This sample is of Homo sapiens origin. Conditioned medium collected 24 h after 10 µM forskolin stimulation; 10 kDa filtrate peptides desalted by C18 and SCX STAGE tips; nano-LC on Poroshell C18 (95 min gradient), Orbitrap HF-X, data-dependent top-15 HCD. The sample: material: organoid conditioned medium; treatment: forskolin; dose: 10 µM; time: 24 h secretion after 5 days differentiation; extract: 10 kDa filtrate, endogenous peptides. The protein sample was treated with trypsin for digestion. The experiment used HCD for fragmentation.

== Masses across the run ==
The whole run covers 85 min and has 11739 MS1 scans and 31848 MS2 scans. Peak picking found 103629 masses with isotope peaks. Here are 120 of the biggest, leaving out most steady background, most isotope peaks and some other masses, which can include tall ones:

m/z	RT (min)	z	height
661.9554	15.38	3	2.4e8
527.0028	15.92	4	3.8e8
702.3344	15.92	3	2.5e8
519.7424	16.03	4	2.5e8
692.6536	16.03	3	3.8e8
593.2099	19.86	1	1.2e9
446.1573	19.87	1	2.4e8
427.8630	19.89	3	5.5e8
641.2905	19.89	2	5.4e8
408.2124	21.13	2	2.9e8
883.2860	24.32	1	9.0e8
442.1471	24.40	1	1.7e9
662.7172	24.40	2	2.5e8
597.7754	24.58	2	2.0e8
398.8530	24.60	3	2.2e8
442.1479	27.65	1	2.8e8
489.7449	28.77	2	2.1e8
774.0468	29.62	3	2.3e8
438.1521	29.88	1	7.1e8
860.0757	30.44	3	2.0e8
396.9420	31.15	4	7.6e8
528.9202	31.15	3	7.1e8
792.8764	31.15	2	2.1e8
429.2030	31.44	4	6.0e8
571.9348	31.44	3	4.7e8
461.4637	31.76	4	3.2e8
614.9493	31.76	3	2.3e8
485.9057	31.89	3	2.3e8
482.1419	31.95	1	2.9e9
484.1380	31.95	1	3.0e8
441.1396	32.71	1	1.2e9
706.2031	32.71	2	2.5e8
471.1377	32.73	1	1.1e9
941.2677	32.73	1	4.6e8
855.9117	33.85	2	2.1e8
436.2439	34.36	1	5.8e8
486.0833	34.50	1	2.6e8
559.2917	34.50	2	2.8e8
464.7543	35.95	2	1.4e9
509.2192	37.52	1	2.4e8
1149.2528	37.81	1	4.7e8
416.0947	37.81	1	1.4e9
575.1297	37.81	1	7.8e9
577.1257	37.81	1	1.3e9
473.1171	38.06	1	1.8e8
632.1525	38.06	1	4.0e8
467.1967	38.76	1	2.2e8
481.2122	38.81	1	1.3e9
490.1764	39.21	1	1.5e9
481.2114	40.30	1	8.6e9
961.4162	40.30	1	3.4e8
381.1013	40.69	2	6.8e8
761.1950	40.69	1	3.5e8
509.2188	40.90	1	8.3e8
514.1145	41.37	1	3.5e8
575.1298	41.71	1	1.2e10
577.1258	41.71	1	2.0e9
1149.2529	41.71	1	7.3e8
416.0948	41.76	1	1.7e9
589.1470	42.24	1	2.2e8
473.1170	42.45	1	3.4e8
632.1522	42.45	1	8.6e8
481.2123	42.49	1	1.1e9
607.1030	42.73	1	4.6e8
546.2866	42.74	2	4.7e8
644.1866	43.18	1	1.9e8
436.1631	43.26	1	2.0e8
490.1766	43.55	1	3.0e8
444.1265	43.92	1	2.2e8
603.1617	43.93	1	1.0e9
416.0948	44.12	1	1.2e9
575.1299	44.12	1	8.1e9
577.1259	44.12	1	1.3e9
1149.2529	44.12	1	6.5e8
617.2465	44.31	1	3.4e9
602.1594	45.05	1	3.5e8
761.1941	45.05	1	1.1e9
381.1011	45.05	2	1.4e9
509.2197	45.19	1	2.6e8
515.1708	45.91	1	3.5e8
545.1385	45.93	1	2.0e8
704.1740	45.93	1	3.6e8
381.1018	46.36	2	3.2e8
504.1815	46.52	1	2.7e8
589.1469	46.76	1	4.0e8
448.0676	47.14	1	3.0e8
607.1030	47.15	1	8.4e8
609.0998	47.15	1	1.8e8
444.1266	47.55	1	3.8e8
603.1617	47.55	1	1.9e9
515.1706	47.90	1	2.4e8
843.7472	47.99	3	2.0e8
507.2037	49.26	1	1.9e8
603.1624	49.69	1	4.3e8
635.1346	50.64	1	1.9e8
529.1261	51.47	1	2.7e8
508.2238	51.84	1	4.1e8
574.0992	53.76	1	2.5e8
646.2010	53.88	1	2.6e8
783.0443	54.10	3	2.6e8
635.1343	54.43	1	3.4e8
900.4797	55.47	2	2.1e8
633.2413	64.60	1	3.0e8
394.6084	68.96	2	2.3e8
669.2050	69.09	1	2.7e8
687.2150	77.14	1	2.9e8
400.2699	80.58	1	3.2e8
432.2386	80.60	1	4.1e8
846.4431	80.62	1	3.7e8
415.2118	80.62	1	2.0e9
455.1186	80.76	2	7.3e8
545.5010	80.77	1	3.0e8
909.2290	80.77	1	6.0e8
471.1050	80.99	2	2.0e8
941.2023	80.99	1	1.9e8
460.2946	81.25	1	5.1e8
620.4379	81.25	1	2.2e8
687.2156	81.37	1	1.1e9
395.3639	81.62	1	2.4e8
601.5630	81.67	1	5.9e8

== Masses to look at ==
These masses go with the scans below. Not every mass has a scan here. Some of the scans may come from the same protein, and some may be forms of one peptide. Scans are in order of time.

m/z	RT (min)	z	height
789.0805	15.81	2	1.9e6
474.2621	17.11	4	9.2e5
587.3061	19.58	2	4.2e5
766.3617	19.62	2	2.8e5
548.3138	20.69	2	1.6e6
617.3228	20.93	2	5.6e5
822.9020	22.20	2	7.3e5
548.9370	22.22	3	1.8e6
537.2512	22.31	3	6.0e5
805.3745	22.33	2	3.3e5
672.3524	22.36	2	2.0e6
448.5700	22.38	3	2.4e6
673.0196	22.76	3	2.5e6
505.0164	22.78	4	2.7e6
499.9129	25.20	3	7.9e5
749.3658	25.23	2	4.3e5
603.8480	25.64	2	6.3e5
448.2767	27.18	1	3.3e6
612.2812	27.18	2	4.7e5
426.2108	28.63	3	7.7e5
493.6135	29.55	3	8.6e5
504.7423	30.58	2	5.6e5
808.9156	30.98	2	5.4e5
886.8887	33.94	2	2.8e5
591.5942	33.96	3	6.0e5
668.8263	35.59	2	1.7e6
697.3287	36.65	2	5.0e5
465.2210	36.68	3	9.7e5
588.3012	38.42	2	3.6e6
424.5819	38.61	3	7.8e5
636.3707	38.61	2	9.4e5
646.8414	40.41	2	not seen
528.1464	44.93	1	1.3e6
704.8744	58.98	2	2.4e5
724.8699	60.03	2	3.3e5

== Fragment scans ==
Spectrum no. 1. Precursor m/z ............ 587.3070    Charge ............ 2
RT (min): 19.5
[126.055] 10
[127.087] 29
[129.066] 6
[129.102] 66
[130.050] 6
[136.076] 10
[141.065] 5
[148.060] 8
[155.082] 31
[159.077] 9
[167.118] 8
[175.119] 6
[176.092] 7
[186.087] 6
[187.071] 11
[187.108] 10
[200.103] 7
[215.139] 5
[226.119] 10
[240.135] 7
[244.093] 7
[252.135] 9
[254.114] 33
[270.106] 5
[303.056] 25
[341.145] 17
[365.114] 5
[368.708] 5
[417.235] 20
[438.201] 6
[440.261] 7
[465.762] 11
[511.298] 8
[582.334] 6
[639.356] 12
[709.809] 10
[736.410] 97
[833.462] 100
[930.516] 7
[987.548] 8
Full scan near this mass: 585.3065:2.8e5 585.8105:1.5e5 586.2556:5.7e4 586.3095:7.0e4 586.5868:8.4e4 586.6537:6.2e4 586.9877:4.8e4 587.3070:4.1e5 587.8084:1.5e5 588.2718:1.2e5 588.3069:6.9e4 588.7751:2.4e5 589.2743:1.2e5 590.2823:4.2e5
Assigned peaks: internal GP-CO (127.087) | internal AG (129.066) | internal GP (155.082) | a2 (159.077) | b2 (187.071) | y2 (187.108) | internal GAA (200.103) | internal AGP (226.119) | internal AAP (240.135) | b3 (244.093) | internal GPP (252.135) | b4 (341.145) | y8^2 (368.708) | y9^2 (417.235) | b5 (438.201) | y4 (440.261) | y10^2 (465.762) | y5 (511.298) | y6 (582.334) | y7 (639.356) | y8 (736.410) | y9 (833.462) | y10 (930.516)
Putative peptide: DAGPPPGAAPRPA
Confidence: 99%
From: Beta-1,3-N-acetylglucosaminyltransferase lunatic fringe (LFNG, Q8NES3)

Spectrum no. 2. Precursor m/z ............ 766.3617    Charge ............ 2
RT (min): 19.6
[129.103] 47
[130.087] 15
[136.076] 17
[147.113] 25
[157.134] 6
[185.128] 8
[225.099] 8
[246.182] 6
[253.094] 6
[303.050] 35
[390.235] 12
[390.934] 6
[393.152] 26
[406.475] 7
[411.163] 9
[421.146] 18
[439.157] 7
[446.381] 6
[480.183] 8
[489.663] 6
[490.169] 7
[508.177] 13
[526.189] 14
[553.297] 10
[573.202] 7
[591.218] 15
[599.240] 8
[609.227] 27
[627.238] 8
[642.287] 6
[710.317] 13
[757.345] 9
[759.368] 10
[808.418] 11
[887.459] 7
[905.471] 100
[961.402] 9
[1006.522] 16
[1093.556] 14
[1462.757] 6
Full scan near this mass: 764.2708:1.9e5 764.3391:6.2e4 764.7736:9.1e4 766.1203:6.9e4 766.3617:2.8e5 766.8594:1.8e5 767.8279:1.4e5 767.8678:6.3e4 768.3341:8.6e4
Assigned peaks: y1-H2O (129.103) | y1-NH3 (130.087) | imm. Y (136.076) | y1 (147.113) | internal HS (225.099) | y2 (246.182) | internal DH (253.094) | y4 (390.235) | a4 (411.163) | b4-H2O (421.146) | b4 (439.157) | b5-H2O (508.177) | b5 (526.189) | y5 (553.297) | a6 (599.240) | b6-H2O (609.227) | b6 (627.238) | precursor-H2O^2 (757.345) | y8 (808.418) | y9-H2O (887.459) | y9 (905.471) | b10-H2O (961.402) | y10 (1006.522) | y11 (1093.556)
Putative peptide: EGDHSTPPSAYGSVK
Confidence: 99%
From: Annexin A2 (ANXA2, P07355) (or a close relative)

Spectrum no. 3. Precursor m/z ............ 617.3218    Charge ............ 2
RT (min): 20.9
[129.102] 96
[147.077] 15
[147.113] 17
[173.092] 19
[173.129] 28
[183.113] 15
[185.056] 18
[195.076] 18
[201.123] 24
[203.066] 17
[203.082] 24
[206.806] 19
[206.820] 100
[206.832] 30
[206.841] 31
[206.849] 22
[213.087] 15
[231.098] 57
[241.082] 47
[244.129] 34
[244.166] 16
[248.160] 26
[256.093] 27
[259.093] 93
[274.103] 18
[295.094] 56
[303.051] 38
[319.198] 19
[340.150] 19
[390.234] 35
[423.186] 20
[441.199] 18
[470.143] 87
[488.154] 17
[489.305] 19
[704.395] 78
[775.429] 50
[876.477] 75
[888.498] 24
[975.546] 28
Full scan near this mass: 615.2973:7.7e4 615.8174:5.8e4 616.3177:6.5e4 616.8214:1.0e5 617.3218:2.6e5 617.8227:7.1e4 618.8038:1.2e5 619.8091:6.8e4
Assigned peaks: y1-H2O (129.102) | y1 (147.113) | internal TA (173.092) | internal VT-CO (173.129) | internal VT-H2O (183.113) | internal VT (201.123) | a2 (231.098) | b2-H2O (241.082) | internal AAT (244.129) | y2 (248.160) | b2 (259.093) | y3 (319.198) | b3-H2O (340.150) | y4 (390.234) | b4-H2O (441.199) | y5 (489.305) | y7 (704.395) | y8 (775.429) | y9 (876.477) | y10 (975.546)
Putative peptide: EEVTASQVAATK
Confidence: 99%
From: Plectin (PLEC, Q15149)

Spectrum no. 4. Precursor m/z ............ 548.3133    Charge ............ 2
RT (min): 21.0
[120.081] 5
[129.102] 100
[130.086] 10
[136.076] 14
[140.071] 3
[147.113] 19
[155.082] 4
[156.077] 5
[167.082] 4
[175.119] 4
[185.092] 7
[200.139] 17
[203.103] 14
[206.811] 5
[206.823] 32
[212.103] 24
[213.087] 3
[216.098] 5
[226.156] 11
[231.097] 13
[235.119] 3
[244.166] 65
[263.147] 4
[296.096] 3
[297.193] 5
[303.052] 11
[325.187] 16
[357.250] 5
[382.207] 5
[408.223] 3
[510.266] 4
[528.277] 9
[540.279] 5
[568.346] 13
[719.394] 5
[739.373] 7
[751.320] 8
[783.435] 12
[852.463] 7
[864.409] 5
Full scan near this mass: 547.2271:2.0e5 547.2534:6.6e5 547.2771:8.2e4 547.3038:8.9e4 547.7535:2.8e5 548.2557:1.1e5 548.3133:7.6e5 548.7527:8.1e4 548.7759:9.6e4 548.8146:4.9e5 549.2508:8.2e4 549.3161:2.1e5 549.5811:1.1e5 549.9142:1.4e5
Assigned peaks: y1-H2O (129.102) | y1-NH3 (130.086) | y1 (147.113) | b2-H2O (167.082) | b2 (185.092) | y2-H2O (226.156) | y2 (244.166) | internal PNI (325.187) | y3 (357.250) | b4-H2O (382.207) | b5-H2O (510.266) | b5 (528.277) | y5 (568.346) | b7 (739.373) | y7 (783.435) | b8 (852.463)
Putative peptide: [Acetyl]-AAKSQPNIPK
Confidence: 99%
From: 7-dehydrocholesterol reductase (DHCR7, Q9UBM7)

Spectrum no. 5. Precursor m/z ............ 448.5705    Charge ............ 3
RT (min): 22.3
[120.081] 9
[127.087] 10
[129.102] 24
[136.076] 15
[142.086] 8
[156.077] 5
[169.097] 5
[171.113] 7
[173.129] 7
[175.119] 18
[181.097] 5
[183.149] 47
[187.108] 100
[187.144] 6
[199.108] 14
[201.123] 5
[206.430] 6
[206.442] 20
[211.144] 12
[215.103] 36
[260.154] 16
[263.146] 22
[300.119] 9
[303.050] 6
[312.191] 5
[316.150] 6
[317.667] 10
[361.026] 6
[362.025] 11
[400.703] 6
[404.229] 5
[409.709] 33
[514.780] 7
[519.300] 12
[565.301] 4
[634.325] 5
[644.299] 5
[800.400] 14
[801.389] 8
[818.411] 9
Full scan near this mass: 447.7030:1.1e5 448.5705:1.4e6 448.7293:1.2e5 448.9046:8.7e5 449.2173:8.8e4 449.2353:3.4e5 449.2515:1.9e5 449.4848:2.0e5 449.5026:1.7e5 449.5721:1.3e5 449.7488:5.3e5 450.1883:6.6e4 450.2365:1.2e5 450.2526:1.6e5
Assigned peaks: internal TP-CO (171.113) | internal VT-CO (173.129) | y1 (175.119) | internal TP-H2O (181.097) | internal PI-CO (183.149) | a2 (187.108) | internal TP (199.108) | internal VT (201.123) | internal PI (211.144) | b2 (215.103) | y4^2 (260.154) | internal PSD (300.119) | internal TPI (312.191) | b3 (316.150) | y5^2 (317.667) | y7-H2O^2 (400.703) | y7^2 (409.709) | y9^2 (514.780) | y4 (519.300) | y10^2 (565.301) | y5 (634.325) | internal PSDSTR (644.299) | y7-H2O (800.400) | y7-NH3 (801.389) | y7 (818.411)
Putative peptide: DVTPIPSDSTRR
Confidence: 99%
From: Small ribosomal subunit protein uS11 (RPS14, P62263)

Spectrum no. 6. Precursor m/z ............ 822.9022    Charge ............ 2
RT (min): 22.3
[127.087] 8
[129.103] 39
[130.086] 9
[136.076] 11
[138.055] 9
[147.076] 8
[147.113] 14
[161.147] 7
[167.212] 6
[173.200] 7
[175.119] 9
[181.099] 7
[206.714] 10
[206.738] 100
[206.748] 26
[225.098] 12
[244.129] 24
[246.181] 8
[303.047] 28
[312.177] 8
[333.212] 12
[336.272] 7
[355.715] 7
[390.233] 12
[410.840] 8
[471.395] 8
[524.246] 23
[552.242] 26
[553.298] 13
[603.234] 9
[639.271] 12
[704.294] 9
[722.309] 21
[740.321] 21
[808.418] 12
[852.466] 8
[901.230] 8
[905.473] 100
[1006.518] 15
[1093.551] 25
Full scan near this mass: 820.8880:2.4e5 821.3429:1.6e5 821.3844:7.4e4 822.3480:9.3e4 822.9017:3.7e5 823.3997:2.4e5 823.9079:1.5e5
Compared with scan 2, the neutral mass is about 113.08 Da heavier. Recurring here: scan 2's y1, y2, y4, y5, y8, y9, y10 and y11. Shifted by that mass: scan 2's b4 to 552.242 (b5 here), b5 to 639.271 (b6 here), b6 to 740.321 (b7 here).
Assigned peaks: y1-H2O (129.103) | y1-NH3 (130.086) | imm. Y (136.076) | y1 (147.113) | internal HS (225.098) | internal GSV (244.129) | y2 (246.181) | y3 (333.212) | y4 (390.233) | a5 (524.246) | b5 (552.242) | y5 (553.298) | b6 (639.271) | b7-H2O (722.309) | b7 (740.321) | y8 (808.418) | y9 (905.473) | y10 (1006.518) | y11 (1093.551)
Putative peptide: LEGDHSTPPSAYGSVK
Confidence: 99%
From: Annexin A2 (ANXA2, P07355) (or a close relative)

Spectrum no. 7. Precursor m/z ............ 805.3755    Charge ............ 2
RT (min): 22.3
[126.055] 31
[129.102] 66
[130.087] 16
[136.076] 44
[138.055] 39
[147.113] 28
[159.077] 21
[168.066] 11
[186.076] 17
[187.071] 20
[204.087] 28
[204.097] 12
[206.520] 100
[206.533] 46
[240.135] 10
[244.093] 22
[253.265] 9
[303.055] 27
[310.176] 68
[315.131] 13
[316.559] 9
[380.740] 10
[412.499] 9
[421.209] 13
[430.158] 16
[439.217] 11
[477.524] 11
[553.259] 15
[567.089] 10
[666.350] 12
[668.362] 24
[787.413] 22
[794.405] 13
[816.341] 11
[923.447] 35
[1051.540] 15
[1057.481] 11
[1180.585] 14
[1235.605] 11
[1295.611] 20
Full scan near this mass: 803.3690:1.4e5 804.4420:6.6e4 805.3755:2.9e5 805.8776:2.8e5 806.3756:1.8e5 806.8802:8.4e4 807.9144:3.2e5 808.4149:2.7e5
Assigned peaks: y1-H2O (129.102) | y1-NH3 (130.087) | imm. Y (136.076) | y1 (147.113) | a2 (159.077) | b2 (187.071) | internal QD (244.093) | y2 (310.176) | b3 (315.131) | y3-H2O (421.209) | b4 (430.158) | y3 (439.217) | y4 (553.259) | y5 (666.350) | y6 (794.405) | b7 (816.341) | y7 (923.447) | y8 (1051.540) | b9 (1057.481) | y9 (1180.585) | y10 (1295.611)
Putative peptide: DAQDEKEQLNEYK
Confidence: 99%
From: Plectin (PLEC, Q15149)

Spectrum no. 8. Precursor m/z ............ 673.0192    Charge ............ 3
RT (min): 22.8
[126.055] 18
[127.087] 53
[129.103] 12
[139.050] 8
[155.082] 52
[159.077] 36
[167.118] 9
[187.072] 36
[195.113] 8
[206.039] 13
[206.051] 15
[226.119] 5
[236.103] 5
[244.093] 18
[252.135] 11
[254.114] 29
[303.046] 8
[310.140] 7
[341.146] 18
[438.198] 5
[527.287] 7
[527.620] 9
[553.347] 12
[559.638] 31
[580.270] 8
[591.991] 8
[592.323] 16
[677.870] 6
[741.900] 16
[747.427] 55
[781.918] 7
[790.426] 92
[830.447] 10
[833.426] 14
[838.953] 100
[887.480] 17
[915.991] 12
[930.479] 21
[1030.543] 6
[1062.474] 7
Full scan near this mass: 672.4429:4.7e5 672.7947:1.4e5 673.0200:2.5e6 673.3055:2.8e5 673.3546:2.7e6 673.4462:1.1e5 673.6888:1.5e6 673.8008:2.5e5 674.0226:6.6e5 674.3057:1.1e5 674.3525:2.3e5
Against scan 1, this peptide measures about 843.44 Da heavier. Recurring here: that scan's b2, b3, b4 and b5. Shifted by that mass, divided by the ion's charge: scan 1's y2 to 1030.543 (y10 here), y8^2 to 790.426 (y16^2 here), y9^2 to 838.953 (y17^2 here), y10^2 to 887.480 (y18^2 here).
Assigned peaks: internal GP-CO (127.087) | internal GP (155.082) | a2 (159.077) | internal PP-CO (167.118) | b2 (187.072) | internal PP (195.113) | internal AGP (226.119) | b3 (244.093) | internal GPP (252.135) | b4 (341.146) | b5 (438.198) | y5 (553.347) | y18^3 (591.991) | y18^3 isotope (592.323) | y13^2 (677.870) | y15^2 (741.900) | y7 (747.427) | y16-NH3^2 (781.918) | y16^2 (790.426) | y17-NH3^2 (830.447) | y17^2 (838.953) | y18^2 (887.480) | y19^2 (915.991) | y10 (1030.543)
Putative peptide: DAGPPPGAAPRPADGHPRPLA
Confidence: 90%
From: Beta-1,3-N-acetylglucosaminyltransferase lunatic fringe (LFNG, Q8NES3)

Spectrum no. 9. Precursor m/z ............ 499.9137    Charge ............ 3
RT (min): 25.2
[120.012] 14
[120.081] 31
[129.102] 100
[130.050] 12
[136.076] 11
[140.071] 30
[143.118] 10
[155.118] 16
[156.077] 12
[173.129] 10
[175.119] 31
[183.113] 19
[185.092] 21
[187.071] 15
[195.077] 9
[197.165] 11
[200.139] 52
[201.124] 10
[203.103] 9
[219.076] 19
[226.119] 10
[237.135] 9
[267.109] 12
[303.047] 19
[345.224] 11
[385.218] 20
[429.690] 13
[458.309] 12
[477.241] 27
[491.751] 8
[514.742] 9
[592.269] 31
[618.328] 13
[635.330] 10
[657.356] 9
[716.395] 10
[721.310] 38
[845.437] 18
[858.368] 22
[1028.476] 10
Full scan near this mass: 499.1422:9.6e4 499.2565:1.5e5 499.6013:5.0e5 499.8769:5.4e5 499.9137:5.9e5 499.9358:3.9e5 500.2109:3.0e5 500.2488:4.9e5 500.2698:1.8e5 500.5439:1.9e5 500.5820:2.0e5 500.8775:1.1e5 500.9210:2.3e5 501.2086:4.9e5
Assigned peaks: y1 (175.119) | a2 (203.103) | y3 (345.224) | y4 (458.309) | y8^2 (491.751) | y6 (716.395) | y7 (845.437)
Putative peptide: ETGEVHEEELVAR
Confidence: 90%
From: Neurotensin/neuromedin N (NTS, P30990)

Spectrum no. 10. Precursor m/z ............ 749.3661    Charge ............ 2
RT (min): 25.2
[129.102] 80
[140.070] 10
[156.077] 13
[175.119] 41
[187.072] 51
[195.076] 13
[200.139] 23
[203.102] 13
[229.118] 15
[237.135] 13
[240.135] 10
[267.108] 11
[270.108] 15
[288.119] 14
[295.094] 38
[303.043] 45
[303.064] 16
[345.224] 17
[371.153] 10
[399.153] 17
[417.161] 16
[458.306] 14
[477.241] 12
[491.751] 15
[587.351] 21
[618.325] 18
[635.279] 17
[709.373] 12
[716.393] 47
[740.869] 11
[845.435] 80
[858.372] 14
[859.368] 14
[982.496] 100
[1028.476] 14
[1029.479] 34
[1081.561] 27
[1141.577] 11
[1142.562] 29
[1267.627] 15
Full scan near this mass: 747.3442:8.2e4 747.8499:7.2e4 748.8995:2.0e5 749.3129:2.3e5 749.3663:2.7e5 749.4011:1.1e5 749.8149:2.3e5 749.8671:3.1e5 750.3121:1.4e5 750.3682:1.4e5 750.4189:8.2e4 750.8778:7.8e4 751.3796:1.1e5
Same neutral mass as scan 9, at another charge and at about the same time. Recurring here: that scan's y1, y3, y4, y6, y7 and y8^2.
Assigned peaks: y1 (175.119) | internal GE (187.072) | a2 (203.102) | internal EV (229.118) | internal VH (237.135) | internal HE (267.108) | b3-H2O (270.108) | b3 (288.119) | y3 (345.224) | b4-H2O (399.153) | b4 (417.161) | y4 (458.306) | y8^2 (491.751) | y5 (587.351) | b6-H2O (635.279) | y6 (716.393) | y7 (845.435) | y8 (982.496) | y9 (1081.561) | y11 (1267.627)
Putative peptide: ETGEVHEEELVAR
Confidence: 99%
From: Neurotensin/neuromedin N (NTS, P30990)

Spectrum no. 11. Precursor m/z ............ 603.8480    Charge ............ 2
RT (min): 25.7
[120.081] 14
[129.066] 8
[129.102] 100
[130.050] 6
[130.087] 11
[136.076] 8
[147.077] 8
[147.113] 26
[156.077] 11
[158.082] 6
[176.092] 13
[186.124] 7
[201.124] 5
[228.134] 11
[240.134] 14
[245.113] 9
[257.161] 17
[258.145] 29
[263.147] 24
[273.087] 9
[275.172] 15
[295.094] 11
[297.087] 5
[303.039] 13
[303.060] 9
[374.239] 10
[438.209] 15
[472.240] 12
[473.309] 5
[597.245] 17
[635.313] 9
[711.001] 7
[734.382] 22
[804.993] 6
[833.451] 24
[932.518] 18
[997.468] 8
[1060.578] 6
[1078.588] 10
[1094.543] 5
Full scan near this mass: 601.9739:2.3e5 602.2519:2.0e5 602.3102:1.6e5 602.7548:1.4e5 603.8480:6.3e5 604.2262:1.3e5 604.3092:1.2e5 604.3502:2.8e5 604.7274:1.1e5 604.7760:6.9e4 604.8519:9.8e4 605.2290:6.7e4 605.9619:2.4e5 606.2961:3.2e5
Assigned peaks: imm. F (120.081) | internal GA (129.066) | y1-H2O (129.102) | y1-NH3 (130.087) | y1 (147.113) | b2 (186.124) | internal VQ (228.134) | b3-NH3 (240.134) | b3 (257.161) | y2-NH3 (258.145) | y2 (275.172) | y3 (374.239) | y4 (473.309) | b7 (635.313) | b8 (734.382) | b9 (833.451) | b10 (932.518) | b11 (1060.578) | y11 (1078.588)
Putative peptide: KGASGSFVVVQK
Confidence: 99%
From: Heterochromatin protein 1-binding protein 3 (HP1BP3, Q5SSJ5)

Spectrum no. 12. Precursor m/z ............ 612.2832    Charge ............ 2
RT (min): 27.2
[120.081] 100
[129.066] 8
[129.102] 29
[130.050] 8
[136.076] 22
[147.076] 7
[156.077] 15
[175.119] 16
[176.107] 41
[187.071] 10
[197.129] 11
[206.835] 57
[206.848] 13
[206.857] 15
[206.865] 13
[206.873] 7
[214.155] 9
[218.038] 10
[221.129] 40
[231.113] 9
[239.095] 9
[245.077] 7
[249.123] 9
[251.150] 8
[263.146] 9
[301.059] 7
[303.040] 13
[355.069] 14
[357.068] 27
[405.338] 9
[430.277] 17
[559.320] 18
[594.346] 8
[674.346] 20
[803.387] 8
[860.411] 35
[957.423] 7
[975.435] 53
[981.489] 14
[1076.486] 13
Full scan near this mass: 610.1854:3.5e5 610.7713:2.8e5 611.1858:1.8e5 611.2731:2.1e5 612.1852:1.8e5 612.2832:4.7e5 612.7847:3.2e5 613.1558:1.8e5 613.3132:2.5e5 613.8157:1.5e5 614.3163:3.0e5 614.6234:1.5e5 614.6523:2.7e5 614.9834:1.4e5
Assigned peaks: imm. F (120.081) | y1 (175.119) | internal GE (187.071) | a2 (221.129) | b2-H2O (231.113) | internal ED (245.077) | b2 (249.123) | y4 (430.277) | y5 (559.320) | y6 (674.346) | y7 (803.387) | y8 (860.411) | y9-H2O (957.423) | y9 (975.435) | y10 (1076.486)
Putative peptide: FTDGEDEALAR
Confidence: 99%
From: Beta-1,3-N-acetylglucosaminyltransferase lunatic fringe (LFNG, Q8NES3)

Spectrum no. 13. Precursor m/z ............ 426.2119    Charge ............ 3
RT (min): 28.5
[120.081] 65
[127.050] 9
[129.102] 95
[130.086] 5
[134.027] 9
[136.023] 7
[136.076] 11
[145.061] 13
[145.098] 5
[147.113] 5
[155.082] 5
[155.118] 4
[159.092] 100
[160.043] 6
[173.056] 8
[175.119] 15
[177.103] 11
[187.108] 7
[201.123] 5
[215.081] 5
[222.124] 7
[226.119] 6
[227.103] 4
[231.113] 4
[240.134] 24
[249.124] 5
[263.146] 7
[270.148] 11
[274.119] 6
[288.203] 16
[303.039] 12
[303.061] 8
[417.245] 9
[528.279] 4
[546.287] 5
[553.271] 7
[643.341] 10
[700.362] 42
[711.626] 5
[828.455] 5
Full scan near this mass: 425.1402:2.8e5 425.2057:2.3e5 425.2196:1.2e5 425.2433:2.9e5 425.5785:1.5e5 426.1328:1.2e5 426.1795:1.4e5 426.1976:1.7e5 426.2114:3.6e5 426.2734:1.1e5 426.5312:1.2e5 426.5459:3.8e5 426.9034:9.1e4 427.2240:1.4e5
Assigned peaks: imm. F (120.081) | a2 (145.061) | b2 (173.056) | y1 (175.119) | y2 (288.203) | y3 (417.245) | y4-H2O (528.279) | y4 (546.287) | y5 (643.341) | y6 (700.362) | y7 (828.455)
Putative peptide: DGFEKGPEELR
Confidence: 99%
From: Thiosulfate sulfurtransferase (TST, Q16762)

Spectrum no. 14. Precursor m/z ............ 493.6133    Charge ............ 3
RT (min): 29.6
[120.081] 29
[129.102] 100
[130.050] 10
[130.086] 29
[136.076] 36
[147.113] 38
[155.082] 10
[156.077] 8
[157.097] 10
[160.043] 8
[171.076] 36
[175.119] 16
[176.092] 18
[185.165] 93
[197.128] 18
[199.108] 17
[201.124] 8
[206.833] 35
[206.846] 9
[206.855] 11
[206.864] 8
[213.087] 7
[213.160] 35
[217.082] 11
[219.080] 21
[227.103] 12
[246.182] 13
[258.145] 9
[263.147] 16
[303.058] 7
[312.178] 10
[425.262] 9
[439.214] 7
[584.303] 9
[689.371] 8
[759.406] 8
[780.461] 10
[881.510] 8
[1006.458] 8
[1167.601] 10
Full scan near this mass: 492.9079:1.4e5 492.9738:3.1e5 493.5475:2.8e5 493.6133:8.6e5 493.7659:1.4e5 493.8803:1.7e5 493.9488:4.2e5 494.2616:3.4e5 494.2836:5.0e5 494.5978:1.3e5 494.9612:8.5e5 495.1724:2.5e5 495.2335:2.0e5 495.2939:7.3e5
Assigned peaks: imm. F (120.081) | y1-H2O (129.102) | y1-NH3 (130.086) | y1 (147.113) | a2 (185.165) | y3^2 (197.128) | b2 (213.160) | y2 (246.182) | y12^2 (584.303) | y7 (780.461) | y8 (881.510) | y12 (1167.601)
Putative peptide: VLVGDGGTGKTTFVK
Confidence: 99%
From: GTP-binding nuclear protein Ran (RAN, P62826)

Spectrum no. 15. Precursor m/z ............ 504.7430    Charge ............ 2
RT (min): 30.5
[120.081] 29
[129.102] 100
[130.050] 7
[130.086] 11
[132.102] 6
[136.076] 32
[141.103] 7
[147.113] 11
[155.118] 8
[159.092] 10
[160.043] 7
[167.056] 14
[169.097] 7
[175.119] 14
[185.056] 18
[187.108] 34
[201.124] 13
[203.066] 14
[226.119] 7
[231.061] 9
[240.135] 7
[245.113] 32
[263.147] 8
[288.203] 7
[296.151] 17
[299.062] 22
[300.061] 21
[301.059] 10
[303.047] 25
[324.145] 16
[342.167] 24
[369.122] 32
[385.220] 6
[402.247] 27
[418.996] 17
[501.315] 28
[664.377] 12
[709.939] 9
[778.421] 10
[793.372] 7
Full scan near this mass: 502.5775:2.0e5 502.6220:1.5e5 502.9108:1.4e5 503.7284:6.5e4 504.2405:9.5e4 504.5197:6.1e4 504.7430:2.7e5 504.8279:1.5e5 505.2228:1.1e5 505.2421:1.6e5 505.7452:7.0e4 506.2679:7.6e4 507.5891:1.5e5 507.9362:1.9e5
Assigned peaks: imm. Y (136.076) | y1 (175.119) | a2 (203.066) | b2 (231.061) | y2 (288.203) | y3-NH3 (385.220) | y3 (402.247) | y4 (501.315) | y5 (664.377) | y6 (778.421)
Putative peptide: DDNYVNLR
Confidence: 99%
From: Beta-1,3-N-acetylglucosaminyltransferase lunatic fringe (LFNG, Q8NES3)

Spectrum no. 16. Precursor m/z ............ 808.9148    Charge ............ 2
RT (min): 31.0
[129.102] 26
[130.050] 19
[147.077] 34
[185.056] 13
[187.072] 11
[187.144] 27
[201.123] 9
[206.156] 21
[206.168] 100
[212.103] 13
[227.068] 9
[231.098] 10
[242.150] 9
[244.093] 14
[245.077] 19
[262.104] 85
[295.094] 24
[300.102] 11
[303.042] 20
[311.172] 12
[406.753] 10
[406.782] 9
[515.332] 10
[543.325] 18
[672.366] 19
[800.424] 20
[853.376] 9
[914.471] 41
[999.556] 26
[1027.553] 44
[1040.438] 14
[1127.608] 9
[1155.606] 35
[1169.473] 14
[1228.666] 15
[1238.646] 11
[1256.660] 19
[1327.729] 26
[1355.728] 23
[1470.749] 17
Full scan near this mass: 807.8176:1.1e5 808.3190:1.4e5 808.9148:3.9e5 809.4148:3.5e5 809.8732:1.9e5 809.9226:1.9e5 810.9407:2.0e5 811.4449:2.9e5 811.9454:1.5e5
Assigned peaks: y1-NH3 (130.050) | y1 (147.077) | internal TV (201.123) | internal IQ (242.150) | y2-H2O (244.093) | y2-NH3 (245.077) | y2 (262.104) | a5 (515.332) | b5 (543.325) | b6 (672.366) | b7 (800.424) | b9 (914.471) | a10 (999.556) | b10 (1027.553) | b11 (1155.606) | a12 (1228.666) | b12-H2O (1238.646) | b12 (1256.660) | a13 (1327.729) | b13 (1355.728) | b14 (1470.749)
Putative peptide: SRSVIEQGGIQTVDQ
Confidence: 99%
From: Programmed cell death 6-interacting protein (PDCD6IP, Q8WUM4)

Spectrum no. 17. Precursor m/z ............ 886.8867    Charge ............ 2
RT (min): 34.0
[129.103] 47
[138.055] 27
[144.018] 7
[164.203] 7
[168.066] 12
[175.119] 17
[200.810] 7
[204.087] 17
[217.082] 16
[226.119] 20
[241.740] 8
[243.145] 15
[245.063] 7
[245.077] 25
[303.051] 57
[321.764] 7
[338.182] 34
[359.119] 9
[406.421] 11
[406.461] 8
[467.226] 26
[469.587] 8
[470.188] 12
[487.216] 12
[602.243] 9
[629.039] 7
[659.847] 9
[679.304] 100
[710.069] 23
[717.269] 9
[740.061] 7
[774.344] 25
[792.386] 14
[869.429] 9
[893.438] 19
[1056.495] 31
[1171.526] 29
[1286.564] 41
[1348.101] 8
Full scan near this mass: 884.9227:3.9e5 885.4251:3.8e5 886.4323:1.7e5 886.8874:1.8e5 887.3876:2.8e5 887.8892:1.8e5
Assigned peaks: y1 (175.119) | a2 (217.082) | internal NK (243.145) | b2 (245.077) | y2 (338.182) | b3 (359.119) | y3 (467.226) | b4-NH3 (470.188) | b4 (487.216) | b5 (602.243) | y5 (679.304) | b6 (717.269) | y6 (792.386) | y7 (893.438) | y8 (1056.495) | y9 (1171.526) | y10 (1286.564)
Putative peptide: DENKDDYTIPDEYR
Confidence: 99%
From: Matrin-3 (MATR3, P43243)

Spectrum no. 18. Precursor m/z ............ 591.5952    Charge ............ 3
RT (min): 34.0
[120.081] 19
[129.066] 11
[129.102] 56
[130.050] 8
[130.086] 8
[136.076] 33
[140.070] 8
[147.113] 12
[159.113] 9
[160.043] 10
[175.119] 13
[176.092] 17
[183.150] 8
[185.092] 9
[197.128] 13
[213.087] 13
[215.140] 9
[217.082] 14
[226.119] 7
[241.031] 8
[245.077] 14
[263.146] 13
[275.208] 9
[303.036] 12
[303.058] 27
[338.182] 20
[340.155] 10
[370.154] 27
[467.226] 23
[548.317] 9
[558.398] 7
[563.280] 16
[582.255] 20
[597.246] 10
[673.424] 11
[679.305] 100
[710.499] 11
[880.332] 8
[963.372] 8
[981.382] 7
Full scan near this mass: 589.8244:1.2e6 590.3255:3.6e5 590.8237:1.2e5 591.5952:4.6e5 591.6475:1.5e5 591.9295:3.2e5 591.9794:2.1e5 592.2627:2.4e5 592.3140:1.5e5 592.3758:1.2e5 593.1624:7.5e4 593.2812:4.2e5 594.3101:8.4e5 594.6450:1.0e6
Same neutral mass as scan 17, in a different charge state and at about the same time. Recurring here: scan 17's b2, y1, y2, y3 and y5.
Assigned peaks: imm. Y (136.076) | y1 (175.119) | internal PD-CO (185.092) | internal TI-H2O (197.128) | internal PD (213.087) | internal TI (215.140) | a2 (217.082) | b2 (245.077) | y2 (338.182) | y5^2 (340.155) | y3 (467.226) | y4 (582.255) | y5 (679.305) | b7 (880.332) | b8-H2O (963.372) | b8 (981.382)
Putative peptide: DENKDDYTIPDEYR
Confidence: 99%
From: Matrin-3 (MATR3, P43243)

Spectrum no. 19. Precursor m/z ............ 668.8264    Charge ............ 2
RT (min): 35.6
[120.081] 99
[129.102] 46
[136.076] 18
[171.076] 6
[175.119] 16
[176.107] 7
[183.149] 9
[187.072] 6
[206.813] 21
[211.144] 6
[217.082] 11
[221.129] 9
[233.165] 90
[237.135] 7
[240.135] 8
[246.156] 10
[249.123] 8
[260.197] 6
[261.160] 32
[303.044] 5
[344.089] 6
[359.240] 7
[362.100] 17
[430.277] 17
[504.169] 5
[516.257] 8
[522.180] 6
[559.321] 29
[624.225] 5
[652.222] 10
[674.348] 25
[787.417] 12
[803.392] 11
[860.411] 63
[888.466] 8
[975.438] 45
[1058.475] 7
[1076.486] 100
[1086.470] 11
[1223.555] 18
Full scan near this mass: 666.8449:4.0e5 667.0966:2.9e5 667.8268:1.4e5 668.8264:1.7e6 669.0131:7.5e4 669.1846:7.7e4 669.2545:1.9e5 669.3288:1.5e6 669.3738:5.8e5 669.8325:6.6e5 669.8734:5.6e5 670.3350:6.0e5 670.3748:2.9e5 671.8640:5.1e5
Against scan 12, this peptide measures about 113.09 Da heavier. Recurring here: that scan's y1, y4, y5, y6, y7, y8, y9 and y10.
Assigned peaks: imm. F (120.081) | y1 (175.119) | internal GE (187.072) | internal TD (217.082) | internal FT-CO (221.129) | a2 (233.165) | y2 (246.156) | internal FT (249.123) | b2 (261.160) | y3 (359.240) | y4 (430.277) | y5 (559.321) | y6 (674.348) | y7 (803.392) | y8 (860.411) | y9 (975.438) | y10-H2O (1058.475) | y10 (1076.486) | y11 (1223.555)
Putative peptide: IFTDGEDEALAR
Confidence: 99%
From: Beta-1,3-N-acetylglucosaminyltransferase lunatic fringe (LFNG, Q8NES3)

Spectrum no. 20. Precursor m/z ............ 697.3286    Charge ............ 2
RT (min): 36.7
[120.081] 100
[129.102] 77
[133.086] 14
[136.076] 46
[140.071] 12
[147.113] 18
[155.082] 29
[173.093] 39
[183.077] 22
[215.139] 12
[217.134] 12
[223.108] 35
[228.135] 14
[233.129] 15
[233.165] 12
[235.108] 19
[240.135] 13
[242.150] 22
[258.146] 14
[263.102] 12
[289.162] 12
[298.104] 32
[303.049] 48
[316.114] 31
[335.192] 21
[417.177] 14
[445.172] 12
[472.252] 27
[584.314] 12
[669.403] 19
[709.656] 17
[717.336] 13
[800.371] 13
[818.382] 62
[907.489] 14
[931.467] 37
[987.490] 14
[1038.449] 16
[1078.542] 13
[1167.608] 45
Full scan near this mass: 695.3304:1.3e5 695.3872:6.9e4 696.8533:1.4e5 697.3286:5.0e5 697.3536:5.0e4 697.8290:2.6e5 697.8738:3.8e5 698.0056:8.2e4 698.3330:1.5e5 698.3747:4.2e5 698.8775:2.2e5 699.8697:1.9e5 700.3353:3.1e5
Assigned peaks: imm. F (120.081) | y1-H2O (129.102) | y1 (147.113) | a2 (173.093) | b2-H2O (183.077) | internal LT (215.139) | internal DF-CO (235.108) | internal DF (263.102) | b3-H2O (298.104) | b3 (316.114) | y3 (335.192) | b4-H2O (445.172) | y4 (472.252) | y6 (717.336) | y7-H2O (800.371) | y7 (818.382) | y8 (931.467) | y9 (1078.542)
Putative peptide: EADFLTNMHTSK
Confidence: 99%
From: Neurotensin/neuromedin N (NTS, P30990)

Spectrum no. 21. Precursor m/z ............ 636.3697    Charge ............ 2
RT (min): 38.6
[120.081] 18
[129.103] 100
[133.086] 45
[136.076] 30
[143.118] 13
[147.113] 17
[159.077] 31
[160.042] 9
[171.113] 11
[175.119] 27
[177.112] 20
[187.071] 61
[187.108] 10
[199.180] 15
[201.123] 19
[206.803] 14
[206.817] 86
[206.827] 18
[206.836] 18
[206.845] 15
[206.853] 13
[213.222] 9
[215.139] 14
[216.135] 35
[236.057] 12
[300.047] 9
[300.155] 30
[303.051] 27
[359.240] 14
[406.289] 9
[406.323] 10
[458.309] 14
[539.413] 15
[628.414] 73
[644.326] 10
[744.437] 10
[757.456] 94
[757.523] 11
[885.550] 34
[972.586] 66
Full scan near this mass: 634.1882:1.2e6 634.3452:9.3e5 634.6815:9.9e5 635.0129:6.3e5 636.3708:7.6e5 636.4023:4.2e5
Assigned peaks: internal GI-CO (143.118) | a2 (159.077) | internal GI (171.113) | y1 (175.119) | b2 (187.071) | internal LS (201.123) | internal SK (216.135) | b3 (300.155) | y3 (359.240) | y4 (458.309) | y6 (628.414) | b6 (644.326) | y7 (757.456) | y8 (885.550) | y9 (972.586)
Putative peptide: DALSKEGIVALR
Confidence: 99%
From: T-complex protein 1 subunit zeta (CCT6A, P40227)

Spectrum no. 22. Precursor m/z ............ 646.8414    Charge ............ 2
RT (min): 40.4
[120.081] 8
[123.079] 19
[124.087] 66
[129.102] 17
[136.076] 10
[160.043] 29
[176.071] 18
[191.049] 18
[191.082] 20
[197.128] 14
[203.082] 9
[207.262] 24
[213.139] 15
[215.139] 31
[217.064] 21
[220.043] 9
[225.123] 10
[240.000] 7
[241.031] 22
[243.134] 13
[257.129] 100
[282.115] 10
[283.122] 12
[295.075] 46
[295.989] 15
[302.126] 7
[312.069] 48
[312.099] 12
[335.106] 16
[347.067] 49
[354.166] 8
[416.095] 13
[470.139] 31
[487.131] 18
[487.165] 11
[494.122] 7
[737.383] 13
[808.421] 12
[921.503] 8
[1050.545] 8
Assigned peaks: y1-H2O (129.102) | imm. Y (136.076) | a2 (215.139) | b2-H2O (225.123) | b2 (243.134) | b3-H2O (354.166) | y6 (737.383) | y7 (808.421) | y8 (921.503) | y9 (1050.545)
Putative peptide: EIELAYEQVAK
Confidence: 90%
From: Chloride intracellular channel protein 1 (CLIC1, O00299)

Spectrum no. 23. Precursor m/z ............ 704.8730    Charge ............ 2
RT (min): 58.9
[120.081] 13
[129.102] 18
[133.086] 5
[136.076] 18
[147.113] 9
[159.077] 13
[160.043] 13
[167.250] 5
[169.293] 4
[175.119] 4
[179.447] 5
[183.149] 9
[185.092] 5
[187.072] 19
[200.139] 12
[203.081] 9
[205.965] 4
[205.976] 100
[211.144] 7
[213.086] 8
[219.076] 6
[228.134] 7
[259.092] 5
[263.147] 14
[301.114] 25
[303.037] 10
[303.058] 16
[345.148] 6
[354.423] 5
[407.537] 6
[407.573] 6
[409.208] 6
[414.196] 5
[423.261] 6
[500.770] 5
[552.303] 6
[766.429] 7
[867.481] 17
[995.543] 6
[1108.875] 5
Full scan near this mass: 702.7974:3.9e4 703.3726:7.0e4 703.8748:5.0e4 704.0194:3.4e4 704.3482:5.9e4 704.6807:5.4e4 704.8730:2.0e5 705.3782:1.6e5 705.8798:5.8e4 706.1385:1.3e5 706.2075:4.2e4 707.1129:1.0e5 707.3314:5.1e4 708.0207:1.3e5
Assigned peaks: y1-H2O (129.102) | imm. Y (136.076) | y1 (147.113) | a2 (159.077) | b2 (187.072) | b3 (301.114) | b4 (414.196) | y3 (423.261) | y4 (552.303) | y6 (766.429) | y7 (867.481) | y8 (995.543)
Putative peptide: DANLQTLTEYLK
Confidence: 99%
From: Exportin-2 (CSE1L, P55060)

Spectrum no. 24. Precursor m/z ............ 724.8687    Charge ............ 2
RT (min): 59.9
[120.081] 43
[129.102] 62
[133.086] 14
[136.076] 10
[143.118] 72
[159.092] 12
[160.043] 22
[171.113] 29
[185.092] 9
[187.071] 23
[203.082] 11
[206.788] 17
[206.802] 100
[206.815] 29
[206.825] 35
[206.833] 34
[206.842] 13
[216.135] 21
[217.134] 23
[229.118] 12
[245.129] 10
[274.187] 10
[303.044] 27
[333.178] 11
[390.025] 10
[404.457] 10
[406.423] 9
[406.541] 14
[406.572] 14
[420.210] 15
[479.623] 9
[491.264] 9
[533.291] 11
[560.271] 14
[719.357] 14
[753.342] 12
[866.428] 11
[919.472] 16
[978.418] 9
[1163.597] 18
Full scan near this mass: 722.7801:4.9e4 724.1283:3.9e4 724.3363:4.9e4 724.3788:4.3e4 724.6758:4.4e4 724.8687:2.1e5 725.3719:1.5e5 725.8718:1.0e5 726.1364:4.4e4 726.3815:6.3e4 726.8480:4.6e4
Assigned peaks: imm. F (120.081) | a2 (143.118) | b2 (171.113) | y2-H2O (187.071) | y3 (333.178) | y4 (420.210) | y5 (533.291) | internal PFSLD (560.271) | y7 (719.357) | y9 (919.472) | y11 (1163.597)
Putative peptide: GIDPFSLDALSKEG
Confidence: 99%
From: T-complex protein 1 subunit zeta (CCT6A, P40227)

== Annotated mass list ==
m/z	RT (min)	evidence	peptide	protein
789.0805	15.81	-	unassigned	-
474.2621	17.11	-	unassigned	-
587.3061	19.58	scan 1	DAGPPPGAAPRPA	LFNG
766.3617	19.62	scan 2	EGDHSTPPSAYGSVK	ANXA2 (or a close relative)
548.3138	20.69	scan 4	[Acetyl]-AAKSQPNIPK	DHCR7
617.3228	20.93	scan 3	EEVTASQVAATK	PLEC
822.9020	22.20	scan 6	LEGDHSTPPSAYGSVK	ANXA2 (or a close relative)
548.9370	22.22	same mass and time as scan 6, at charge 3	LEGDHSTPPSAYGSVK	ANXA2 (or a close relative)
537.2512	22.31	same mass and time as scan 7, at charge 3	DAQDEKEQLNEYK	PLEC
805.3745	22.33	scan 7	DAQDEKEQLNEYK	PLEC
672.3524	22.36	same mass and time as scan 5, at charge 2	DVTPIPSDSTRR	RPS14
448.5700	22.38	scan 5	DVTPIPSDSTRR	RPS14
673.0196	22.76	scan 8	DAGPPPGAAPRPADGHPRPLA	LFNG
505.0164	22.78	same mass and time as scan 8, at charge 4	DAGPPPGAAPRPADGHPRPLA	LFNG
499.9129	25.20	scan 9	ETGEVHEEELVAR	NTS
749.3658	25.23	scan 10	ETGEVHEEELVAR	NTS
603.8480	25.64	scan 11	KGASGSFVVVQK	HP1BP3
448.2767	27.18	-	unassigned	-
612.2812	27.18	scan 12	FTDGEDEALAR	LFNG
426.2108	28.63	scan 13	DGFEKGPEELR	TST
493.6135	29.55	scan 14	VLVGDGGTGKTTFVK	RAN
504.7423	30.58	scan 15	DDNYVNLR	LFNG
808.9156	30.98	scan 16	SRSVIEQGGIQTVDQ	PDCD6IP
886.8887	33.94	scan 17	DENKDDYTIPDEYR	MATR3
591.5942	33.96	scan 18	DENKDDYTIPDEYR	MATR3
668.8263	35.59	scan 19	IFTDGEDEALAR	LFNG
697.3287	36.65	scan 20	EADFLTNMHTSK	NTS
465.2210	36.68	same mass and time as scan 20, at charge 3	EADFLTNMHTSK	NTS
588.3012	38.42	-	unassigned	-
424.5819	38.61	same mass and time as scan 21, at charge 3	DALSKEGIVALR	CCT6A
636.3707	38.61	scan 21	DALSKEGIVALR	CCT6A
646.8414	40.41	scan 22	EIELAYEQVAK	CLIC1
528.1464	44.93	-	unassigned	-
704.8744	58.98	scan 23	DANLQTLTEYLK	CSE1L
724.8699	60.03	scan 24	GIDPFSLDALSKEG	CCT6A

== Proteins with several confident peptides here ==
- Scans 1, 8, 12, 15 and 19: 5 peptides of Beta-1,3-N-acetylglucosaminyltransferase lunatic fringe (LFNG, Q8NES3). These scans cover residues 87-107, 147-158 and 201-208 of its 379 residues.
- Scans 2 and 6: 2 peptides of Annexin A2 (ANXA2, P07355). These scans cover residues 13-28 of its 339 residues. Each could also come from a close relative.
- Scans 3 and 7: 2 peptides of Plectin (PLEC, Q15149). These scans cover residues 903-915 and 2750-2761 of its 4684 residues.
- Scans 9, 10 and 20: 2 peptides of Neurotensin/neuromedin N (NTS, P30990). These scans cover residues 34-45 and 74-86 of its 170 residues.
- Scans 21 and 24: 2 peptides of T-complex protein 1 subunit zeta (CCT6A, P40227). These scans cover residues 296-314 of its 531 residues.